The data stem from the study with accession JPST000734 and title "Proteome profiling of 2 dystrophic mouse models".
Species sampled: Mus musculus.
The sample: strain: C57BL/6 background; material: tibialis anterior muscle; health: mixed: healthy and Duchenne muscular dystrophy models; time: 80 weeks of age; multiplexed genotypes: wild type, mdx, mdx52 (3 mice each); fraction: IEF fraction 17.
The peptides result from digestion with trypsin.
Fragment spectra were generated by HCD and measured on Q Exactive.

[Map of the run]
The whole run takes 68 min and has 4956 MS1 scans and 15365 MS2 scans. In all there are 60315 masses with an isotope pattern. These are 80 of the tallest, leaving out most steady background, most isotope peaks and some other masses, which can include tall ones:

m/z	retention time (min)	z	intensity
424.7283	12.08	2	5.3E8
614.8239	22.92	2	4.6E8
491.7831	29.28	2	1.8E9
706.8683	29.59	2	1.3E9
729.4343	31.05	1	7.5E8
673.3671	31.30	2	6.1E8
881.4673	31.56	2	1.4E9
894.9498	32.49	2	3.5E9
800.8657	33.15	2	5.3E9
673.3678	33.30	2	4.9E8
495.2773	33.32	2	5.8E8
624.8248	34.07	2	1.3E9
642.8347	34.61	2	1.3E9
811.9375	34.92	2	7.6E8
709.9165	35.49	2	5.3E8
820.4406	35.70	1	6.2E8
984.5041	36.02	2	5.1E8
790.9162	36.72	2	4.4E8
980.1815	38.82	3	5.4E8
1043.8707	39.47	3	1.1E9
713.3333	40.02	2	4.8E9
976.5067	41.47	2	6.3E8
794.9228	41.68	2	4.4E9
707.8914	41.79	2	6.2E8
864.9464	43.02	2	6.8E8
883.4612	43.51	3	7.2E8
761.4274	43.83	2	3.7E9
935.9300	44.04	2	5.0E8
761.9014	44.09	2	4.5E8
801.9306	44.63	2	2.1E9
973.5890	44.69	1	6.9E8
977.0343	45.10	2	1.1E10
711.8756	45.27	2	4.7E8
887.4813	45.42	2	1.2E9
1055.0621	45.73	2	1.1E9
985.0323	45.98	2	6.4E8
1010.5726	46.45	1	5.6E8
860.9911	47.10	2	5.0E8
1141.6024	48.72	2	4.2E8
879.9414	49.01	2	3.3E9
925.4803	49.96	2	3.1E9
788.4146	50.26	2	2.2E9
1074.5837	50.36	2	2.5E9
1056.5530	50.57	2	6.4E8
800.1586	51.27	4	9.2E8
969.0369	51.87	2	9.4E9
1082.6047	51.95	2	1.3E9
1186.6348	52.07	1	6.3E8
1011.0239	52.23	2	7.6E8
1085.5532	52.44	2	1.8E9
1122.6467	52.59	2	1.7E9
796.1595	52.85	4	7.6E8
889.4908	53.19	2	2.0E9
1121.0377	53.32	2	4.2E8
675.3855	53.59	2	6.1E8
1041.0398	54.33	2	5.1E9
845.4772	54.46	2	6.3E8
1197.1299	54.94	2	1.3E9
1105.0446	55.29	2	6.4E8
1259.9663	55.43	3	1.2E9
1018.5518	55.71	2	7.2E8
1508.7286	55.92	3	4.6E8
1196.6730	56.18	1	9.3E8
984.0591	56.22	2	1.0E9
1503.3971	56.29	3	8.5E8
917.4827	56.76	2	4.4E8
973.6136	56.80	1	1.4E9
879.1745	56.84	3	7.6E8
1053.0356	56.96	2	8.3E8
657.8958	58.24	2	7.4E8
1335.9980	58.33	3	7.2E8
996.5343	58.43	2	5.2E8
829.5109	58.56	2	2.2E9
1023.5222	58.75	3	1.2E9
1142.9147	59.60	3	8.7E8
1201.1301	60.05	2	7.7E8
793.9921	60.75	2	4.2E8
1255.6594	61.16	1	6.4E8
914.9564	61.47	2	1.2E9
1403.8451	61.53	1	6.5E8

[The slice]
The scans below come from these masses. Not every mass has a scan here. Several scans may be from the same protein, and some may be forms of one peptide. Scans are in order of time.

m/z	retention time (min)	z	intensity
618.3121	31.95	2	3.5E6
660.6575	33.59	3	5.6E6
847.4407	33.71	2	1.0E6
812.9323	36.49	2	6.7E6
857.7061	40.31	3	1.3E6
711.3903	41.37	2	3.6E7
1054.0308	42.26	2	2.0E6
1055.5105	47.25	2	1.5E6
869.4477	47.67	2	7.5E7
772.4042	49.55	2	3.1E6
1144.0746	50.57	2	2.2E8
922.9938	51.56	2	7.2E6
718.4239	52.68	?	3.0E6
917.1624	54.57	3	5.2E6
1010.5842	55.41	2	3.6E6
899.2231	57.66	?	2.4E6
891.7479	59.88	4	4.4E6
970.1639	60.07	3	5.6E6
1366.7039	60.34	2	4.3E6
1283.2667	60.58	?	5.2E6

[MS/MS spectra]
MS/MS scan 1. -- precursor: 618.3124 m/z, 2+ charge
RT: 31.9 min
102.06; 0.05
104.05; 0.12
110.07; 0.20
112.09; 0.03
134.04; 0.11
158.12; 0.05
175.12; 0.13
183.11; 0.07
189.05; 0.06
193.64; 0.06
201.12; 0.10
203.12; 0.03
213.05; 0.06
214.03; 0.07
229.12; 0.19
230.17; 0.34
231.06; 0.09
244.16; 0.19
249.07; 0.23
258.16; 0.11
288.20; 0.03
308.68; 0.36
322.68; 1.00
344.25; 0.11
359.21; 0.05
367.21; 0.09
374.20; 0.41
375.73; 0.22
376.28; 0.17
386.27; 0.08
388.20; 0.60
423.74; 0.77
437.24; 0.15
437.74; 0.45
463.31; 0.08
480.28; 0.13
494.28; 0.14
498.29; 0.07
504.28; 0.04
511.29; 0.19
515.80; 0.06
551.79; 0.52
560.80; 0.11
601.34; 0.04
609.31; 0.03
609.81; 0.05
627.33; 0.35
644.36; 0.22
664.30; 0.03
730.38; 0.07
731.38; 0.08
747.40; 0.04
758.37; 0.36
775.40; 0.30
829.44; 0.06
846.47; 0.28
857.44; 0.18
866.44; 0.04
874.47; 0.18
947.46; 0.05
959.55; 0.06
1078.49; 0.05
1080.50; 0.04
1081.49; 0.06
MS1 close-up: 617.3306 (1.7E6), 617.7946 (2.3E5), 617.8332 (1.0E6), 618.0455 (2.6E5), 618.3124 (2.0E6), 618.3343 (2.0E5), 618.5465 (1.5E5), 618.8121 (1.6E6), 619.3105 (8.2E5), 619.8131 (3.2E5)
Fragment annotation:
mz,ion
134.04,y1
249.07,y2
386.27,b1
644.36,b3
775.40,b4
388.20,b4^2
874.47,b5
437.74,b5^2
494.28,b6^2
551.79,b7^2
231.06,y2-18
498.29,b2-17
627.33,b3-17
758.37,b4-17
857.44,b5-17
747.40,a4
846.47,a5
609.31,precursor-18^2
102.06,imm E
104.05,imm M
112.09,imm R-17
230.17,whole tag
Peptide candidates:
- (+229.16)-REEMVLDD - 99%
From: Sarcoplasmic/endoplasmic reticulum calcium ATPase 1 (Atp2a1, Q8R429)

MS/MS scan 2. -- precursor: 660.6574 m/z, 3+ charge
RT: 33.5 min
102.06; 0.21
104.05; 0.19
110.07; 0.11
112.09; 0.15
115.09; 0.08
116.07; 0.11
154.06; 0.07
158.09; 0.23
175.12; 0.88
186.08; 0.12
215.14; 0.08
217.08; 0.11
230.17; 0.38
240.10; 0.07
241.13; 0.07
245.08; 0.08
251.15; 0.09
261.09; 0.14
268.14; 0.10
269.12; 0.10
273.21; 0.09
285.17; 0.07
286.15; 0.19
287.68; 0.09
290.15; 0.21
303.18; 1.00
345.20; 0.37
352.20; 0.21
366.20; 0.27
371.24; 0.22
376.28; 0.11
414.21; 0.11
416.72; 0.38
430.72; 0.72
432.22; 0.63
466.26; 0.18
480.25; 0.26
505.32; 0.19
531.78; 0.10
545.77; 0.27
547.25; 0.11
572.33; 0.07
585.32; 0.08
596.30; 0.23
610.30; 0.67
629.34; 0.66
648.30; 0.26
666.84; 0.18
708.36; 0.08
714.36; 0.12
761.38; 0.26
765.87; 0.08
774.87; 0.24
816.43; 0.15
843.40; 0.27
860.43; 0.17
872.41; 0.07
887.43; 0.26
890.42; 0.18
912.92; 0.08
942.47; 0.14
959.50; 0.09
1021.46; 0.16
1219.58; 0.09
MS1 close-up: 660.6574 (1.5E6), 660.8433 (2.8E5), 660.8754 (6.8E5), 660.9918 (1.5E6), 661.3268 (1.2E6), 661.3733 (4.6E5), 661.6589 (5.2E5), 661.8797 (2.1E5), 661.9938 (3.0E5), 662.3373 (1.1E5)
Fragment annotation:
mz,ion
175.12,y1
303.18,y2
432.22,y3
547.25,y4
648.30,y5
761.38,y6
890.42,y7
1021.46,y8
345.20,b1
251.15,b2^2
366.20,b4^2
860.43,b5
430.72,b5^2
959.50,b6
480.25,b6^2
545.77,b7^2
1219.58,b8
610.30,b8^2
666.84,b9^2
774.87,b11^2
158.09,y1-17
285.17,y2-18
286.15,y2-17
414.21,y3-18
872.41,y7-18
585.32,b3-17
714.36,b4-17
843.40,b5-17
942.47,b6-17
708.36,b10-18^2
765.87,b11-18^2
215.14,int(LT)
217.08,int(TD)
245.08,int(DE)
261.09,int(ME)
102.06,imm E
104.05,imm M
112.09,imm R-17
230.17,whole tag
Peptide candidates:
- (+229.16)-DRTEEVMELTDEQR - 99%
From: Ubiquitin carboxyl-terminal hydrolase 47 (Usp47, Q8BY87)

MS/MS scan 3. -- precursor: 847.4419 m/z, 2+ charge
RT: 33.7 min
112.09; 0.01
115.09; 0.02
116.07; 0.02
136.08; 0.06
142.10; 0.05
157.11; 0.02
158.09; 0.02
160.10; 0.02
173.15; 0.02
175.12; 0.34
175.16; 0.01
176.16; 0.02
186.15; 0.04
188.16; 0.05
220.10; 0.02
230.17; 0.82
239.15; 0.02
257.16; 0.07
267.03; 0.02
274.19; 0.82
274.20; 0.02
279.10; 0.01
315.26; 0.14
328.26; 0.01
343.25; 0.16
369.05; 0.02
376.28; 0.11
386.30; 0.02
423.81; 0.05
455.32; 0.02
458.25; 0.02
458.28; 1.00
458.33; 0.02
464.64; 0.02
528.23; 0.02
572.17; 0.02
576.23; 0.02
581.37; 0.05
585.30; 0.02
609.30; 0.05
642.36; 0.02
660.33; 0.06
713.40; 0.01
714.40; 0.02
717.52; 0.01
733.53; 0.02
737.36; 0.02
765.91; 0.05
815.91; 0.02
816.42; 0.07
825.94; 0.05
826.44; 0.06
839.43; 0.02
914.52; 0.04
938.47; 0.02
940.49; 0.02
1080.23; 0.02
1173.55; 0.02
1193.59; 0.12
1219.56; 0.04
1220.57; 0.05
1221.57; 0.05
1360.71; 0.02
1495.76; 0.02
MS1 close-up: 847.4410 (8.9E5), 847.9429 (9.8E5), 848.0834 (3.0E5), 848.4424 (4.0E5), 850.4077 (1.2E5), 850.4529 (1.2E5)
Fragment annotation:
mz,ion
175.12,y1
274.19,y2
609.30,y5
343.25,b1
458.28,b2
642.36,b4
713.40,b5
157.11,y1-18
158.09,y1-17
257.16,y2-17
1219.56,y11-17
315.26,a1
279.10,int(YD)
112.09,imm R-17
136.08,imm Y
230.17,whole tag
1220.57,y11-17+i
1221.57,y11-17+2i
Peptide candidates:
- (+229.16)-IDPSASRQ(+0.98)GYDVR - 85%
- another sequence or form - 15%
From: Dual specificity mitogen-activated protein kinase kinase 4 (Map2k4, P47809)

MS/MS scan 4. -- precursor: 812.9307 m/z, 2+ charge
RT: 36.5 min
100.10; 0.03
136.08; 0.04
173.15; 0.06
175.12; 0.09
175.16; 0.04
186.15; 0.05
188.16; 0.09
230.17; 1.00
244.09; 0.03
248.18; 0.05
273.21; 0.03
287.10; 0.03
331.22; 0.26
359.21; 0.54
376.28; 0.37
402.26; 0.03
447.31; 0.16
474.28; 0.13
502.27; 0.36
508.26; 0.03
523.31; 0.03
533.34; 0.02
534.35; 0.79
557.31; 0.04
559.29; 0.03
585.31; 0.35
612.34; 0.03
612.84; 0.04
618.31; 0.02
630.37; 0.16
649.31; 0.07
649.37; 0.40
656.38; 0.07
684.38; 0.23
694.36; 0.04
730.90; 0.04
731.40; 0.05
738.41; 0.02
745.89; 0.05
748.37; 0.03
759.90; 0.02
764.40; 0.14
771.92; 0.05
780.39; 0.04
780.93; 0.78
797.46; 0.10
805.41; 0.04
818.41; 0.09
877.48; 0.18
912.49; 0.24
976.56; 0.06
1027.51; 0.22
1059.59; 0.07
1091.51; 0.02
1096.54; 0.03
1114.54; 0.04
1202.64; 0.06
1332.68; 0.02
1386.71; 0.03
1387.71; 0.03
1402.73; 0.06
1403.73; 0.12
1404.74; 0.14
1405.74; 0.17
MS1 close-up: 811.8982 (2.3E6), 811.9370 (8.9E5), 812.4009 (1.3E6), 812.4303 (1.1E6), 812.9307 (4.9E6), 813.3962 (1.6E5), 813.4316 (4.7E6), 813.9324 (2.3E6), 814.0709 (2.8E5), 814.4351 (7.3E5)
Fragment annotation:
mz,ion
376.28,y1
447.31,y2
534.35,y3
649.37,y4
764.40,y5
877.48,y6
359.21,b1
502.27,b2
649.31,b3
748.37,b4
1091.51,b7
1059.59,y8-64
1202.64,y9-64
585.31,b3-64
684.38,b4-64
797.46,b5-64
912.49,b6-64
1027.51,b7-64
1114.54,b8-64
331.22,a1
474.28,a2
780.93,precursor-64^2
230.17,whole tag
Peptide candidates:
- (+229.16)-EE(+14.02)M(+15.99)VLDDSAK(+229.16) - 90%
From: Sarcoplasmic/endoplasmic reticulum calcium ATPase 1 (Atp2a1, Q8R429)

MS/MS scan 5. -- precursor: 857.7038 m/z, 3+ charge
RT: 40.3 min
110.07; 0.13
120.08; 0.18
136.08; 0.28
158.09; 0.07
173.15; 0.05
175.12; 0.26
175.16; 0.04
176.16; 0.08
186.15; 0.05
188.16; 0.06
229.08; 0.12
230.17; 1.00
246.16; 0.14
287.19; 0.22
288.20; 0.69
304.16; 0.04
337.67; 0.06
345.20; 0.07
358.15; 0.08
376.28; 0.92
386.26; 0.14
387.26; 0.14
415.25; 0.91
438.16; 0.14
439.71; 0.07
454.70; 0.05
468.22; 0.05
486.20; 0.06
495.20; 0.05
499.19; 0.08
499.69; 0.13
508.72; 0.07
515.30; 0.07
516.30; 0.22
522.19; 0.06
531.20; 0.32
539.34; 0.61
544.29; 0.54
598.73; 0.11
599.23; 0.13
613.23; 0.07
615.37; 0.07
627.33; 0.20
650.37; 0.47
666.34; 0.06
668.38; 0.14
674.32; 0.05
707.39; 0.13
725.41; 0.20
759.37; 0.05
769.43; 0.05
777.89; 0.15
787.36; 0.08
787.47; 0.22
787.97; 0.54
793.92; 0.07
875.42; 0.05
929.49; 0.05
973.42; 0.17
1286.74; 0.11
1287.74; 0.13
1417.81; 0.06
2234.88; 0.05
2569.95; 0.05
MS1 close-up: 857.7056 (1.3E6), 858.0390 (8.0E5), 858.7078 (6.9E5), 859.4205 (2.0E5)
Fragment annotation: -
Peptide candidates: unknown

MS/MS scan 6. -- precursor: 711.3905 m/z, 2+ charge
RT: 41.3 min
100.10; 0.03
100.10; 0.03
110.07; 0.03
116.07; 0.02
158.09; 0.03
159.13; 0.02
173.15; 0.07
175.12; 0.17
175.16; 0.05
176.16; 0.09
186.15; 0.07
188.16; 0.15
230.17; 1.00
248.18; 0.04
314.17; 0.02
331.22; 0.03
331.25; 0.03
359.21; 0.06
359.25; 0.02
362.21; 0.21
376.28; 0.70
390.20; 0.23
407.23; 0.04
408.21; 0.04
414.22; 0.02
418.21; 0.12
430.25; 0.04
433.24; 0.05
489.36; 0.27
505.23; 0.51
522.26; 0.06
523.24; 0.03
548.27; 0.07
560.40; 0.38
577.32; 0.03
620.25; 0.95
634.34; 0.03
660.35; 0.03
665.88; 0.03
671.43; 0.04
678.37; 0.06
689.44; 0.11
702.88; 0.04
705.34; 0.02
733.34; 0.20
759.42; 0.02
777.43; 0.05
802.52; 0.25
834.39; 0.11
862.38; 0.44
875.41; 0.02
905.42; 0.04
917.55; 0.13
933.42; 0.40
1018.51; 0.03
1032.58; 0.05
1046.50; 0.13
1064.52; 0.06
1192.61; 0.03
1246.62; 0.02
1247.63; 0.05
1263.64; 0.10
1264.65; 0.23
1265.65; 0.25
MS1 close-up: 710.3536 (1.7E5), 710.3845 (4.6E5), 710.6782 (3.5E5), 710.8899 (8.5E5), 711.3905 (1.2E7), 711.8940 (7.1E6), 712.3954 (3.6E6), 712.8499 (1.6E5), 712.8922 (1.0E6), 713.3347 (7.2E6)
Fragment annotation:
mz,ion
376.28,y1
489.36,y2
560.40,y3
689.44,y4
802.52,y5
917.55,y6
1032.58,y7
390.20,b1
505.23,b2
620.25,b3
733.34,b4
862.38,b5
933.42,b6
1046.50,b7
359.25,y1-17
671.43,y4-18
362.21,a1
705.34,a4
834.39,a5
905.42,a6
1018.51,a7
702.88,precursor-17^2
314.17,int(LEA)
230.17,whole tag
Peptide candidates:
- (+229.16)-C(+57.02)DDLEALK(+229.16) - 99%
From: Integrin beta-1 (Itgb1, P09055)

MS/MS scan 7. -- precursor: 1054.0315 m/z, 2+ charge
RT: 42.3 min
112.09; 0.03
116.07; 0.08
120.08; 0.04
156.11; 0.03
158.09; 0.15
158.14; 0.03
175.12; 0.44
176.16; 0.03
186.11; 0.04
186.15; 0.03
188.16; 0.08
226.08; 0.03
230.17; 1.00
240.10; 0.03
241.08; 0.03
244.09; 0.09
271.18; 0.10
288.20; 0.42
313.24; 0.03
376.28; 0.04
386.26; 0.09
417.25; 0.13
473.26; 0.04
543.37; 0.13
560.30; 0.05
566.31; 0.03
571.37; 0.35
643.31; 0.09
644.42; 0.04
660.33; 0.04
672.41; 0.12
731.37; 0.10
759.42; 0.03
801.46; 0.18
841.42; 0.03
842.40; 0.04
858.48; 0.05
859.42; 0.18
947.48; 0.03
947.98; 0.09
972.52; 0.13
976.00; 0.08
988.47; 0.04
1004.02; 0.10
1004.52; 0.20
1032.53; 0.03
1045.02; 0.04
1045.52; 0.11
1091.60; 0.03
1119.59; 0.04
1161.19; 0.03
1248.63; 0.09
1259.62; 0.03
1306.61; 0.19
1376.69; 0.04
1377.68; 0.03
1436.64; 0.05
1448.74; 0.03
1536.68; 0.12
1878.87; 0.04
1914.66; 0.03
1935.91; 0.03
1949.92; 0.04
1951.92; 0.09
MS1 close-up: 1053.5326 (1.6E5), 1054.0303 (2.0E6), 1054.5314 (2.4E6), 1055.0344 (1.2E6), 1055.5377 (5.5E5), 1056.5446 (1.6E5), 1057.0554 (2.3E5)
Fragment annotation:
mz,ion
175.12,y1
288.20,y2
417.25,y3
660.33,y5
731.37,y6
859.42,y7
988.47,y8
1306.61,y11
1536.68,y13
571.37,b2
672.41,b3
801.46,b4
858.48,b5
972.52,b6
1119.59,b7
560.30,b7^2
1248.63,b8
1376.69,b9
158.09,y1-17
271.18,y2-17
643.31,y5-17
841.42,y7-18
842.40,y7-17
543.37,a2
644.42,a3
1091.60,a7
1045.02,precursor-18^2
1045.52,precursor-17^2
226.08,int(NE-18)
244.09,int(NE)
112.09,imm R-17
120.08,imm F
230.17,whole tag
Peptide candidates:
- (+229.16)-IK(+100.02)TEGNFEQANEELR - 90%
From: Voltage-dependent L-type calcium channel subunit alpha-1S (Cacna1s, Q02789)

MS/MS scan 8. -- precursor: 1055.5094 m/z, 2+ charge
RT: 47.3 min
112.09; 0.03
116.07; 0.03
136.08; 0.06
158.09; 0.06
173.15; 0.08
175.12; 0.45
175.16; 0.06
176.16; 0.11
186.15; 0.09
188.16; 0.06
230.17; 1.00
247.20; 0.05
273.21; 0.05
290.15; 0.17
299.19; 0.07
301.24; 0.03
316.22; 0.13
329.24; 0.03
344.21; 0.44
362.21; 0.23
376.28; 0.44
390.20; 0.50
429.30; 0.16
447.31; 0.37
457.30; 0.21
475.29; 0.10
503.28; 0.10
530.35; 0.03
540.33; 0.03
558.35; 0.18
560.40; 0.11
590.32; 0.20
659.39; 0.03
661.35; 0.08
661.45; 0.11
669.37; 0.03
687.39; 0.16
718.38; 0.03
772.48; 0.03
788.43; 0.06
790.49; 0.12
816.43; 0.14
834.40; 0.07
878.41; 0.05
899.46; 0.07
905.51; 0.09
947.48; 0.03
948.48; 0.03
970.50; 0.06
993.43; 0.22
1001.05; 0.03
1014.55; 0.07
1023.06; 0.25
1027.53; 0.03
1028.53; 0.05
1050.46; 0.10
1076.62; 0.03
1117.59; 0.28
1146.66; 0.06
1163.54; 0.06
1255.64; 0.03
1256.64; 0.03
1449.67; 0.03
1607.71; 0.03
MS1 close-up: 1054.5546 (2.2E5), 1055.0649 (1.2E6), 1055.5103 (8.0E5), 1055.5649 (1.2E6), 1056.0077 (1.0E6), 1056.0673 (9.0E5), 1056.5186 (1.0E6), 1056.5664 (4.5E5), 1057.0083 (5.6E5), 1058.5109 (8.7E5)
Fragment annotation:
mz,ion
175.12,y1
290.15,y2
834.40,y8
947.48,y9
1117.59,y11
1449.67,y14
390.20,b1
503.28,b2
590.32,b3
661.35,b4
718.38,b5
878.41,b6
993.43,b7
1050.46,b8
1163.54,b9
158.09,y1-17
362.21,a1
475.29,a2
112.09,imm R-17
230.17,whole tag
948.48,y9+i
Peptide candidates:
- (+229.16)-C(+57.02)LSAGC(+57.02)DGILGSGTLEDR - 99%
From: ADAMTS-like 5 (Adamtsl5, D3Z689)
Probable second peptide in the scan: (+229.16)-NLTEEM(+15.99)AGLDETIAK(+229.16)/2 at m/z 1055.06, with y1 376.28, y2 447.31, b2 457.30, b3 558.35, y3 560.40, y4 661.45, b4 687.39, y5 790.49, b5 816.43, y6 905.51, y9 1146.66

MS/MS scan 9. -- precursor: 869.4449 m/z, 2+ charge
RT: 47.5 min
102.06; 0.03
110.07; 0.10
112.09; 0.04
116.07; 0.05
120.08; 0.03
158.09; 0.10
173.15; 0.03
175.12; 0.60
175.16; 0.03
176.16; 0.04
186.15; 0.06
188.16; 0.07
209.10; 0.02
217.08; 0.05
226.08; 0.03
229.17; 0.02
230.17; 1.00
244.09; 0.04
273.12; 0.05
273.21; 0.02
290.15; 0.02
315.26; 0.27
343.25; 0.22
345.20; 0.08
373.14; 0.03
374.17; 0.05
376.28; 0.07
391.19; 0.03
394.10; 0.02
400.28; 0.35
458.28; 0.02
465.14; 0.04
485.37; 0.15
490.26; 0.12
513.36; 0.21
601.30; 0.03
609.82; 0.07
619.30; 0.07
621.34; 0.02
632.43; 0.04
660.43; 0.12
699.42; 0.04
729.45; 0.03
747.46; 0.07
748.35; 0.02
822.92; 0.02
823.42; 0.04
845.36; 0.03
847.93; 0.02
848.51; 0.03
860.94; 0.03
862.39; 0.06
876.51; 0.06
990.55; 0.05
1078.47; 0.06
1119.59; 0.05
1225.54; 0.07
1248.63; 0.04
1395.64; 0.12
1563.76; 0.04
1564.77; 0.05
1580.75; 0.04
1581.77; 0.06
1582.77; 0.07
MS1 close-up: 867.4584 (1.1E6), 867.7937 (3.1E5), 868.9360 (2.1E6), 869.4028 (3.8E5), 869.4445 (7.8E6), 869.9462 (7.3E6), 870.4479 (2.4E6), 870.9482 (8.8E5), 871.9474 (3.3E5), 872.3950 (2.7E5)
Fragment annotation:
mz,ion
175.12,y1
290.15,y2
391.19,y3
490.26,y4
619.30,y5
748.35,y6
862.39,y7
1078.47,y9
1225.54,y10
1395.64,y12
343.25,b1
400.28,b2
513.36,b3
660.43,b4
747.46,b5
876.51,b6
990.55,b7
1119.59,b8
1248.63,b9
1563.76,b12
158.09,y1-17
273.12,y2-17
374.17,y3-17
845.36,y7-17
729.45,b5-18
315.26,a1
485.37,a3
632.43,a4
848.51,a6
860.94,precursor-17^2
217.08,int(SE)
226.08,int(EN-18)
244.09,int(EN)
373.14,int(ENE)
102.06,imm E
112.09,imm R-17
120.08,imm F
230.17,whole tag
1564.77,b12+i
Peptide candidates:
- (+229.16)-IGIFSENEEVTDR - 99%
From: Sarcoplasmic/endoplasmic reticulum calcium ATPase 1 (Atp2a1, Q8R429)

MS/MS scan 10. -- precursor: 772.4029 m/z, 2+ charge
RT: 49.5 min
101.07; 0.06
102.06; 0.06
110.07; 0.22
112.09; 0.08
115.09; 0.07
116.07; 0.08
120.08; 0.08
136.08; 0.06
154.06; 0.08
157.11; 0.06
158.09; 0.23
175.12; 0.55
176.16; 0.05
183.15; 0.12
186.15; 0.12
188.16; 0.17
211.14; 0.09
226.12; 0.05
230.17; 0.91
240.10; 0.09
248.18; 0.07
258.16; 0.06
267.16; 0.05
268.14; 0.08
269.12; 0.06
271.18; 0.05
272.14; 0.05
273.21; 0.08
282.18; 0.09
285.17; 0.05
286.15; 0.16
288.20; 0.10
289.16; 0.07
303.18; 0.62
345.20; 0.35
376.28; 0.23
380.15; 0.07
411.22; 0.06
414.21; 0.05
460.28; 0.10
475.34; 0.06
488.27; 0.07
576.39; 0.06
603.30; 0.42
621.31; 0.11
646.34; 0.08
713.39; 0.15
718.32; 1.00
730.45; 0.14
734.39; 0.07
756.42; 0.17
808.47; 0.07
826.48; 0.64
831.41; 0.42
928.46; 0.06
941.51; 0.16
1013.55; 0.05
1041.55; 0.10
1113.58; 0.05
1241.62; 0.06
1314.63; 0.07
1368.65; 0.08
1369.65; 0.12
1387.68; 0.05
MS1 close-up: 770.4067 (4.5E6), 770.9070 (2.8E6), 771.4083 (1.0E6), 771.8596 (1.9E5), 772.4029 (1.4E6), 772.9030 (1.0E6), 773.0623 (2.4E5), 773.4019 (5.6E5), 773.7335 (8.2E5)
Fragment annotation:
mz,ion
175.12,y1
303.18,y2
713.39,y6
826.48,y7
941.51,y8
488.27,b2
603.30,b3
718.32,b4
831.41,b5
928.46,b6
1041.55,b7
1241.62,b9
157.11,y1-18
158.09,y1-17
285.17,y2-18
286.15,y2-17
414.21,y3-18
808.47,y7-18
460.28,a2
1013.55,a7
183.15,int(LP-28)
211.14,int(LP)
282.18,int(PLA)
411.22,int(PLAE)
101.07,imm Q
102.06,imm E
112.09,imm R-17
120.08,imm F
230.17,whole tag
Peptide candidates:
- (+229.16)-E(-18.01)FDDLPLAEQR - 50%
- (+229.16)-EFD(-18.01)DLPLAEQR - 40%
The site of the modification is ambiguous.
From: Sarcoplasmic/endoplasmic reticulum calcium ATPase 1 (Atp2a1, Q8R429)

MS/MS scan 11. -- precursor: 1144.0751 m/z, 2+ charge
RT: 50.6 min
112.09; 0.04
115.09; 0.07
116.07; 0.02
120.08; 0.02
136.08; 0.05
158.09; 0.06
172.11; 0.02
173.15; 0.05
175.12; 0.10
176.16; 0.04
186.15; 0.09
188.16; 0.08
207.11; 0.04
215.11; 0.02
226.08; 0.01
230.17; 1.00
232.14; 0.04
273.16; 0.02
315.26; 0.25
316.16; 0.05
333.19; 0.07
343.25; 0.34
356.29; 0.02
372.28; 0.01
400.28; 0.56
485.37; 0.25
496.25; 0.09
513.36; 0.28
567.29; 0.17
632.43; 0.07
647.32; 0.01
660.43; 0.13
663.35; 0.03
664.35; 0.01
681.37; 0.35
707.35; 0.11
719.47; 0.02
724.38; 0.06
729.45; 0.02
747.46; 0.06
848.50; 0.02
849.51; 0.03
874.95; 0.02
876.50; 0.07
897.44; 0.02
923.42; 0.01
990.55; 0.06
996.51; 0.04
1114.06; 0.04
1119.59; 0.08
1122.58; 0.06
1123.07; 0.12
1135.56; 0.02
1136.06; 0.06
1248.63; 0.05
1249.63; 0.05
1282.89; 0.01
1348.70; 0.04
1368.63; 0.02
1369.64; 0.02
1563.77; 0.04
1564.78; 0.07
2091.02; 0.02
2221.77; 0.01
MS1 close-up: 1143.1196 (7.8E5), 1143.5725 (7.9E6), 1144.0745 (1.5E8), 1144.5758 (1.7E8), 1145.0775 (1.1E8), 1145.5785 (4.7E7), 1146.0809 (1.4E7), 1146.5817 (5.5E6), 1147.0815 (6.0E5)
Relative to scan 9, the neutral mass is about 549.26 Da heavier. Shared peaks include scan 9's b4, b5, b6, b7, b8, b9, b12 and y1.
Fragment annotation:
mz,ion
175.12,y1
232.14,y2
333.19,y3
496.25,y4
567.29,y5
724.38,y6
343.25,b1
400.28,b2
513.36,b3
660.43,b4
747.46,b5
876.50,b6
990.55,b7
1119.59,b8
1248.63,b9
1563.77,b12
158.09,y1-17
215.11,y2-17
316.16,y3-17
707.35,y6-17
923.42,y8-17
729.45,b5-18
315.26,a1
372.28,a2
485.37,a3
632.43,a4
719.47,a5
848.50,a6
1135.56,precursor-17^2
112.09,imm R-17
120.08,imm F
136.08,imm Y
230.17,whole tag
1249.63,b9+i
1564.78,b12+i
Peptide candidates:
- (+229.16)-IGIFSENEEVTDR(+0.98)AYTGR - 75%
- another sequence or form - 25%
From: Sarcoplasmic/endoplasmic reticulum calcium ATPase 1 (Atp2a1, Q8R429), if the peptide is right

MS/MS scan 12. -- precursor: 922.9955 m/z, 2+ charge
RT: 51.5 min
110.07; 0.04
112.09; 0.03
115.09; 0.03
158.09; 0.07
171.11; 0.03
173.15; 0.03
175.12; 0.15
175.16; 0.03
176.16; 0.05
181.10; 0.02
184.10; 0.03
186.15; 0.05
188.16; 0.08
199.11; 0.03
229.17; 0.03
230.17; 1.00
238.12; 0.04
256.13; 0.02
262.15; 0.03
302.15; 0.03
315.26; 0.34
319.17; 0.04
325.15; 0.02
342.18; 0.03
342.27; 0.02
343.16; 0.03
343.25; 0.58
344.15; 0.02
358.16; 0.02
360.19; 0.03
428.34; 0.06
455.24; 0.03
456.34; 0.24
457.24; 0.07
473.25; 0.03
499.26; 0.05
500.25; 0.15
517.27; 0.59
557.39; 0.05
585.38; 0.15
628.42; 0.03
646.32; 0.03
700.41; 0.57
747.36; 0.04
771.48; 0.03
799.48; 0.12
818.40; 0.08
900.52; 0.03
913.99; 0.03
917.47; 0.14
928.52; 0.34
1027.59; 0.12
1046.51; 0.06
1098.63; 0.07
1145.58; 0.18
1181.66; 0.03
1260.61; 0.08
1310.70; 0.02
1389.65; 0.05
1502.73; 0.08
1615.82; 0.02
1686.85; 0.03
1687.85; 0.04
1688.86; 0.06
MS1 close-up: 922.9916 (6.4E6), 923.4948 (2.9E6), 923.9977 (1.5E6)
Fragment annotation:
mz,ion
175.12,y1
262.15,y2
319.17,y3
517.27,y5
646.32,y6
747.36,y7
818.40,y8
917.47,y9
1046.51,y10
1145.58,y11
1260.61,y12
1389.65,y13
1502.73,y14
343.25,b1
456.34,b2
585.38,b3
700.41,b4
799.48,b5
928.52,b6
1027.59,b7
1098.63,b8
158.09,y1-17
302.15,y3-17
499.26,y5-18
500.25,y5-17
1181.66,b9-18
1310.70,b10-18
315.26,a1
428.34,a2
557.39,a3
771.48,a5
900.52,a6
913.99,precursor-18^2
171.11,int(VA)
181.10,int(PT-18)
199.11,int(PT)
238.12,int(PTG-18)
256.13,int(PTG)
343.16,int(PTGS)
344.15,int(EDV)
358.16,int(LED)
112.09,imm R-17
230.17,whole tag
Peptide candidates:
- (+229.16)-LLEDVEVATEPTGSR - 99%
From: Immunoglobulin-binding protein 1 (Igbp1, Q61249)

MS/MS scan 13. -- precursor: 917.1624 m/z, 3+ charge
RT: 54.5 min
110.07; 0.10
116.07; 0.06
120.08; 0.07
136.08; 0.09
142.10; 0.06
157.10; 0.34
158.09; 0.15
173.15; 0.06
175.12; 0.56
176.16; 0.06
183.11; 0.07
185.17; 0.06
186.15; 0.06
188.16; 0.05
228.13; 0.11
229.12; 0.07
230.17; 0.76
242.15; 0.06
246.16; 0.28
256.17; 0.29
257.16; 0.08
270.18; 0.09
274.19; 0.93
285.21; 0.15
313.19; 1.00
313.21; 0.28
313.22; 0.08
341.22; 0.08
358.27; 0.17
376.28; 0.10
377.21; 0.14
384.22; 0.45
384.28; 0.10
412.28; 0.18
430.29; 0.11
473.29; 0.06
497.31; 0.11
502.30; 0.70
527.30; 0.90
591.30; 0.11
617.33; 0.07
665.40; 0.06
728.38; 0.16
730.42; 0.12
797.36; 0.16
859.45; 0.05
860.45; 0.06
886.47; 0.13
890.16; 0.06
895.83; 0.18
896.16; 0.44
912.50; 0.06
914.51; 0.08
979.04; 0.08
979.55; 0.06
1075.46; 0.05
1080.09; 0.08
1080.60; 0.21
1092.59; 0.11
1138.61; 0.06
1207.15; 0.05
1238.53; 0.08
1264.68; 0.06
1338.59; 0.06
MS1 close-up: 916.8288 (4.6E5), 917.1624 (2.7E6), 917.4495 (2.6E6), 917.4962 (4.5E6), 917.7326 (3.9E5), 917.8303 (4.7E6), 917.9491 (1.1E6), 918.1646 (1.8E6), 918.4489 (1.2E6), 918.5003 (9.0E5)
Fragment annotation:
mz,ion
175.12,y1
274.19,y2
502.30,y4
617.33,y5
859.45,y7
665.40,y9^2
979.55,y15^2
1080.09,y17^2
377.21,b1
591.30,b3
158.09,y1-17
257.16,y2-17
412.28,b2-64
527.30,b3-64
728.38,b5-64
912.50,b7-64
895.83,precursor-64^3
230.17,whole tag
896.16,precursor-64^3+i
1080.60,y17^2+i
Peptide candidates:
- (+229.16)-M(+15.99)VN(+0.98)SNLASVEELK(+229.16)EIDVEVR - 95%
From: Pyruvate dehydrogenase E1 component subunit alpha, somatic form, mitochondrial (Pdha1, P35486)

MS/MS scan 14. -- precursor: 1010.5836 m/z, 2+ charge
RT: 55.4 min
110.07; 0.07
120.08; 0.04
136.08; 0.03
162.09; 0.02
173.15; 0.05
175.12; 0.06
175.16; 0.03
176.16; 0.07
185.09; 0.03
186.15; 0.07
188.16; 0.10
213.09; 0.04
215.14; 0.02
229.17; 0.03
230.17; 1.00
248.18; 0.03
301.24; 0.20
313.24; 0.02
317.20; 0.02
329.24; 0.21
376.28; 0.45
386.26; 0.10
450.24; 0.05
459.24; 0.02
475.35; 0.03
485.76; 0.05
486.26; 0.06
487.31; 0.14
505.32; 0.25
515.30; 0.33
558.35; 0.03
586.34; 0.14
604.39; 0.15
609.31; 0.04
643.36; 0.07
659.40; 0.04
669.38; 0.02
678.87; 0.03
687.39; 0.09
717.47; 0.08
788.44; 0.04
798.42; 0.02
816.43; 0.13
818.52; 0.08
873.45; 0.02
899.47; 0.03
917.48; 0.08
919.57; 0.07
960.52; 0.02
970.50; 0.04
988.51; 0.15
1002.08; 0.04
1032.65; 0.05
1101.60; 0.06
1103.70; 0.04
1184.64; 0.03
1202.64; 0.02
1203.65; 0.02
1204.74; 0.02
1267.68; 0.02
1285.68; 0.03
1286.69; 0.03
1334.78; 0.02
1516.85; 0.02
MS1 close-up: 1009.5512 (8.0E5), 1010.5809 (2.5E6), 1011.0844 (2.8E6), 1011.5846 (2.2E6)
Fragment annotation:
mz,ion
376.28,y1
505.32,y2
604.39,y3
717.47,y4
818.52,y5
919.57,y6
1032.65,y7
1204.74,y9
329.24,b1
386.26,b2
515.30,b3
586.34,b4
687.39,b5
816.43,b6
917.48,b7
988.51,b8
1101.60,b9
1202.64,b10
669.38,b5-18
798.42,b6-18
899.47,b7-18
970.50,b8-18
1184.64,b10-18
1285.68,b11-18
301.24,a1
487.31,a3
558.35,a4
659.40,a5
788.44,a6
960.52,a8
215.14,int(LT)
230.17,whole tag
1203.65,b10+i
1286.69,b11-18+i
Peptide candidates:
- (+229.16)-VGEATETALTTLVEK(+229.16) - 99%
From: Sarcoplasmic/endoplasmic reticulum calcium ATPase 1 (Atp2a1, Q8R429)

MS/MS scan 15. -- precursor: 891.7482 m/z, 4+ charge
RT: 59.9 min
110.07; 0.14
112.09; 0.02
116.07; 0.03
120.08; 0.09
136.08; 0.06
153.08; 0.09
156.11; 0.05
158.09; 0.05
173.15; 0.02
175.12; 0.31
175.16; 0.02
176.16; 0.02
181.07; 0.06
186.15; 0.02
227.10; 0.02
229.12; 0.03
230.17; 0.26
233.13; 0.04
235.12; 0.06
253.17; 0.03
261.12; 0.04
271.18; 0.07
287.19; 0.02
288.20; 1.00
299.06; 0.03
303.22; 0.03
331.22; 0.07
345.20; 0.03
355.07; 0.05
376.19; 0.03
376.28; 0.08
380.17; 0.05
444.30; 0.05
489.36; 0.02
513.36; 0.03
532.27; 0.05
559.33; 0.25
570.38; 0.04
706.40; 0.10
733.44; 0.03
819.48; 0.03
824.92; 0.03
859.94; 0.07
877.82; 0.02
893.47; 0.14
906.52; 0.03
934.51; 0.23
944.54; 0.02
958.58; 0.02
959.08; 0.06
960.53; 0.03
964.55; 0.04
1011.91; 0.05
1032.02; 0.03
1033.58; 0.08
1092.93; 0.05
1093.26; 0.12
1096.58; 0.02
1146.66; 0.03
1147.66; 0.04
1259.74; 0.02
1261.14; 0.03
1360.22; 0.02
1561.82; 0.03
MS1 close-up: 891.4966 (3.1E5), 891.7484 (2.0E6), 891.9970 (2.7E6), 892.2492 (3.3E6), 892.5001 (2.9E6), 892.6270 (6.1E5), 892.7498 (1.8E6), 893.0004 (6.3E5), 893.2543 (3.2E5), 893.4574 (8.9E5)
Fragment annotation:
mz,ion
175.12,y1
288.20,y2
532.27,y4
824.92,y12^2
1096.58,y15^2
331.22,b1
444.30,b2
559.33,b3
706.40,b4
819.48,b5
934.51,b6
1033.58,b7
1146.66,b8
1259.74,b9
958.58,b13^2
906.52,b18^3
1092.93,b23^3
158.09,y1-17
271.18,y2-17
303.22,a1
229.12,int(LD)
376.19,int(LDF)
112.09,imm R-17
120.08,imm F
230.17,whole tag
1093.26,b23^3+i
1147.66,b8+i
Peptide candidates:
- (+229.16)-TLDFIDVLLLAK(+229.16)DEEGK(+229.16)ELSDEDIR - 99%
From: Cytochrome P450, family 4, subfamily f, polypeptide 39 (Cyp4f39, Q8BGU0)

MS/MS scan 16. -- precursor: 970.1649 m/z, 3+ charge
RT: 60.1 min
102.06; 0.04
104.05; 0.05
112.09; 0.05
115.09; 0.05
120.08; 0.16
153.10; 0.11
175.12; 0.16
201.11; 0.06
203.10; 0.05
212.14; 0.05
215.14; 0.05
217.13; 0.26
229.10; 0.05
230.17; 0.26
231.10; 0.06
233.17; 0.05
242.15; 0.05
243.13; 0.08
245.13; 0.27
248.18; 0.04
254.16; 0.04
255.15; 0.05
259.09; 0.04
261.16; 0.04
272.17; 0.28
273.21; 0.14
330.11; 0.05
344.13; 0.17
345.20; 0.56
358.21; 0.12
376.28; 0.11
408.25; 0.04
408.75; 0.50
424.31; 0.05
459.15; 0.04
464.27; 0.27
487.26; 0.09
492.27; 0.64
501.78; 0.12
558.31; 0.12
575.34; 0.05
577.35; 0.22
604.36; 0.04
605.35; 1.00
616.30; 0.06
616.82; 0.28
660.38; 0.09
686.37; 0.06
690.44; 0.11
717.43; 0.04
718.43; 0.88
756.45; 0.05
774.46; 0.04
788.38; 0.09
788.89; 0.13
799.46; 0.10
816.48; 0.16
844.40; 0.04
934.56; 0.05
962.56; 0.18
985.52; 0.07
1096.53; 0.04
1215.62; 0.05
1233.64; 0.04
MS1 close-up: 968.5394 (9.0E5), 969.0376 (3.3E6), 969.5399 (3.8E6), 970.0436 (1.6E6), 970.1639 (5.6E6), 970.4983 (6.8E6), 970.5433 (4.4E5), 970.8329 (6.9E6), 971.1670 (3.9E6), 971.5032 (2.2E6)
Fragment annotation:
mz,ion
175.12,y1
272.17,y2
575.34,y4
816.48,y6
408.75,y6^2
501.78,y8^2
616.82,y10^2
788.38,y13^2
345.20,b1
492.27,b2
605.35,b3
718.43,b4
962.56,b6
254.16,y2-18
255.15,y2-17
558.31,y4-17
686.37,y5-17
799.46,y6-17
985.52,y8-17
1215.62,y10-17
844.40,y14-17^2
464.27,a2
577.35,a3
690.44,a4
934.56,a6
201.11,int(PM-28)
203.10,int(TE-28)
215.14,int(LE-28)
217.13,int(PF-28)
229.10,int(PM)
231.10,int(TE)
233.17,int(FL-28)
242.15,int(LQ)
243.13,int(LE)
245.13,int(PF)
259.09,int(EE)
261.16,int(FL)
344.13,int(PMD)
358.21,int(LPF)
487.26,int(PFLE)
616.30,int(PFLEE)
102.06,imm E
104.05,imm M
112.09,imm R-17
120.08,imm F
230.17,whole tag
788.89,y13^2+i
Peptide candidates:
- (+229.16)-DFLLPFLEEPMDTEADLQFRPR - 99%
From: 26S proteasome non-ATPase regulatory subunit 3 (Psmd3, P14685)

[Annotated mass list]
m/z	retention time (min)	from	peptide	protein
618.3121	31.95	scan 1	(+229.16)-REEMVLDD	Atp2a1
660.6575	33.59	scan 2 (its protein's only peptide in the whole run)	(+229.16)-DRTEEVMELTDEQR	Usp47 (rests on one peptide)
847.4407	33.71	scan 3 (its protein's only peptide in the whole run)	(+229.16)-IDPSASRQ(+0.98)GYDVR	Map2k4 (rests on one peptide)
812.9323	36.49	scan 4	(+229.16)-EE(+14.02)M(+15.99)VLDDSAK(+229.16)	Atp2a1
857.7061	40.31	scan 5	unknown	-
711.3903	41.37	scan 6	(+229.16)-C(+57.02)DDLEALK(+229.16)	Itgb1
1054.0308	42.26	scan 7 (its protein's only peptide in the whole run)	(+229.16)-IK(+100.02)TEGNFEQANEELR	Cacna1s (rests on one peptide)
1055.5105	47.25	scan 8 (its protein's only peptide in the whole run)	(+229.16)-C(+57.02)LSAGC(+57.02)DGILGSGTLEDR	Adamtsl5 (rests on one peptide)
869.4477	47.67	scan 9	(+229.16)-IGIFSENEEVTDR	Atp2a1
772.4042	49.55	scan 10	(+229.16)-E(-18.01)FDDLPLAEQR (site uncertain)	Atp2a1
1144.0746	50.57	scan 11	(+229.16)-IGIFSENEEVTDR(+0.98)AYTGR (uncertain)	Atp2a1, if the peptide is right
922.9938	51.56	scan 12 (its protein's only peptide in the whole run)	(+229.16)-LLEDVEVATEPTGSR	Igbp1 (rests on one peptide)
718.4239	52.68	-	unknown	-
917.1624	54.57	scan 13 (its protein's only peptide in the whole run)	(+229.16)-M(+15.99)VN(+0.98)SNLASVEELK(+229.16)EIDVEVR	Pdha1 (rests on one peptide)
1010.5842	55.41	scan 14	(+229.16)-VGEATETALTTLVEK(+229.16)	Atp2a1
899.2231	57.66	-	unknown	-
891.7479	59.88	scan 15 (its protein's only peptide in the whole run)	(+229.16)-TLDFIDVLLLAK(+229.16)DEEGK(+229.16)ELSDEDIR	Cyp4f39 (rests on one peptide)
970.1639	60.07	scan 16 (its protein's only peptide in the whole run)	(+229.16)-DFLLPFLEEPMDTEADLQFRPR	Psmd3 (rests on one peptide)
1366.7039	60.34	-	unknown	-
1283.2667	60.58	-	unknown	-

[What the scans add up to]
- Scans 1, 4, 9, 10 and 14: 5 peptides of Sarcoplasmic/endoplasmic reticulum calcium ATPase 1 (Atp2a1, Q8R429). These scans cover residues 437-451, 573-583, 639-651 and 657-667 of its 994 residues. Scan 11 may belong here too.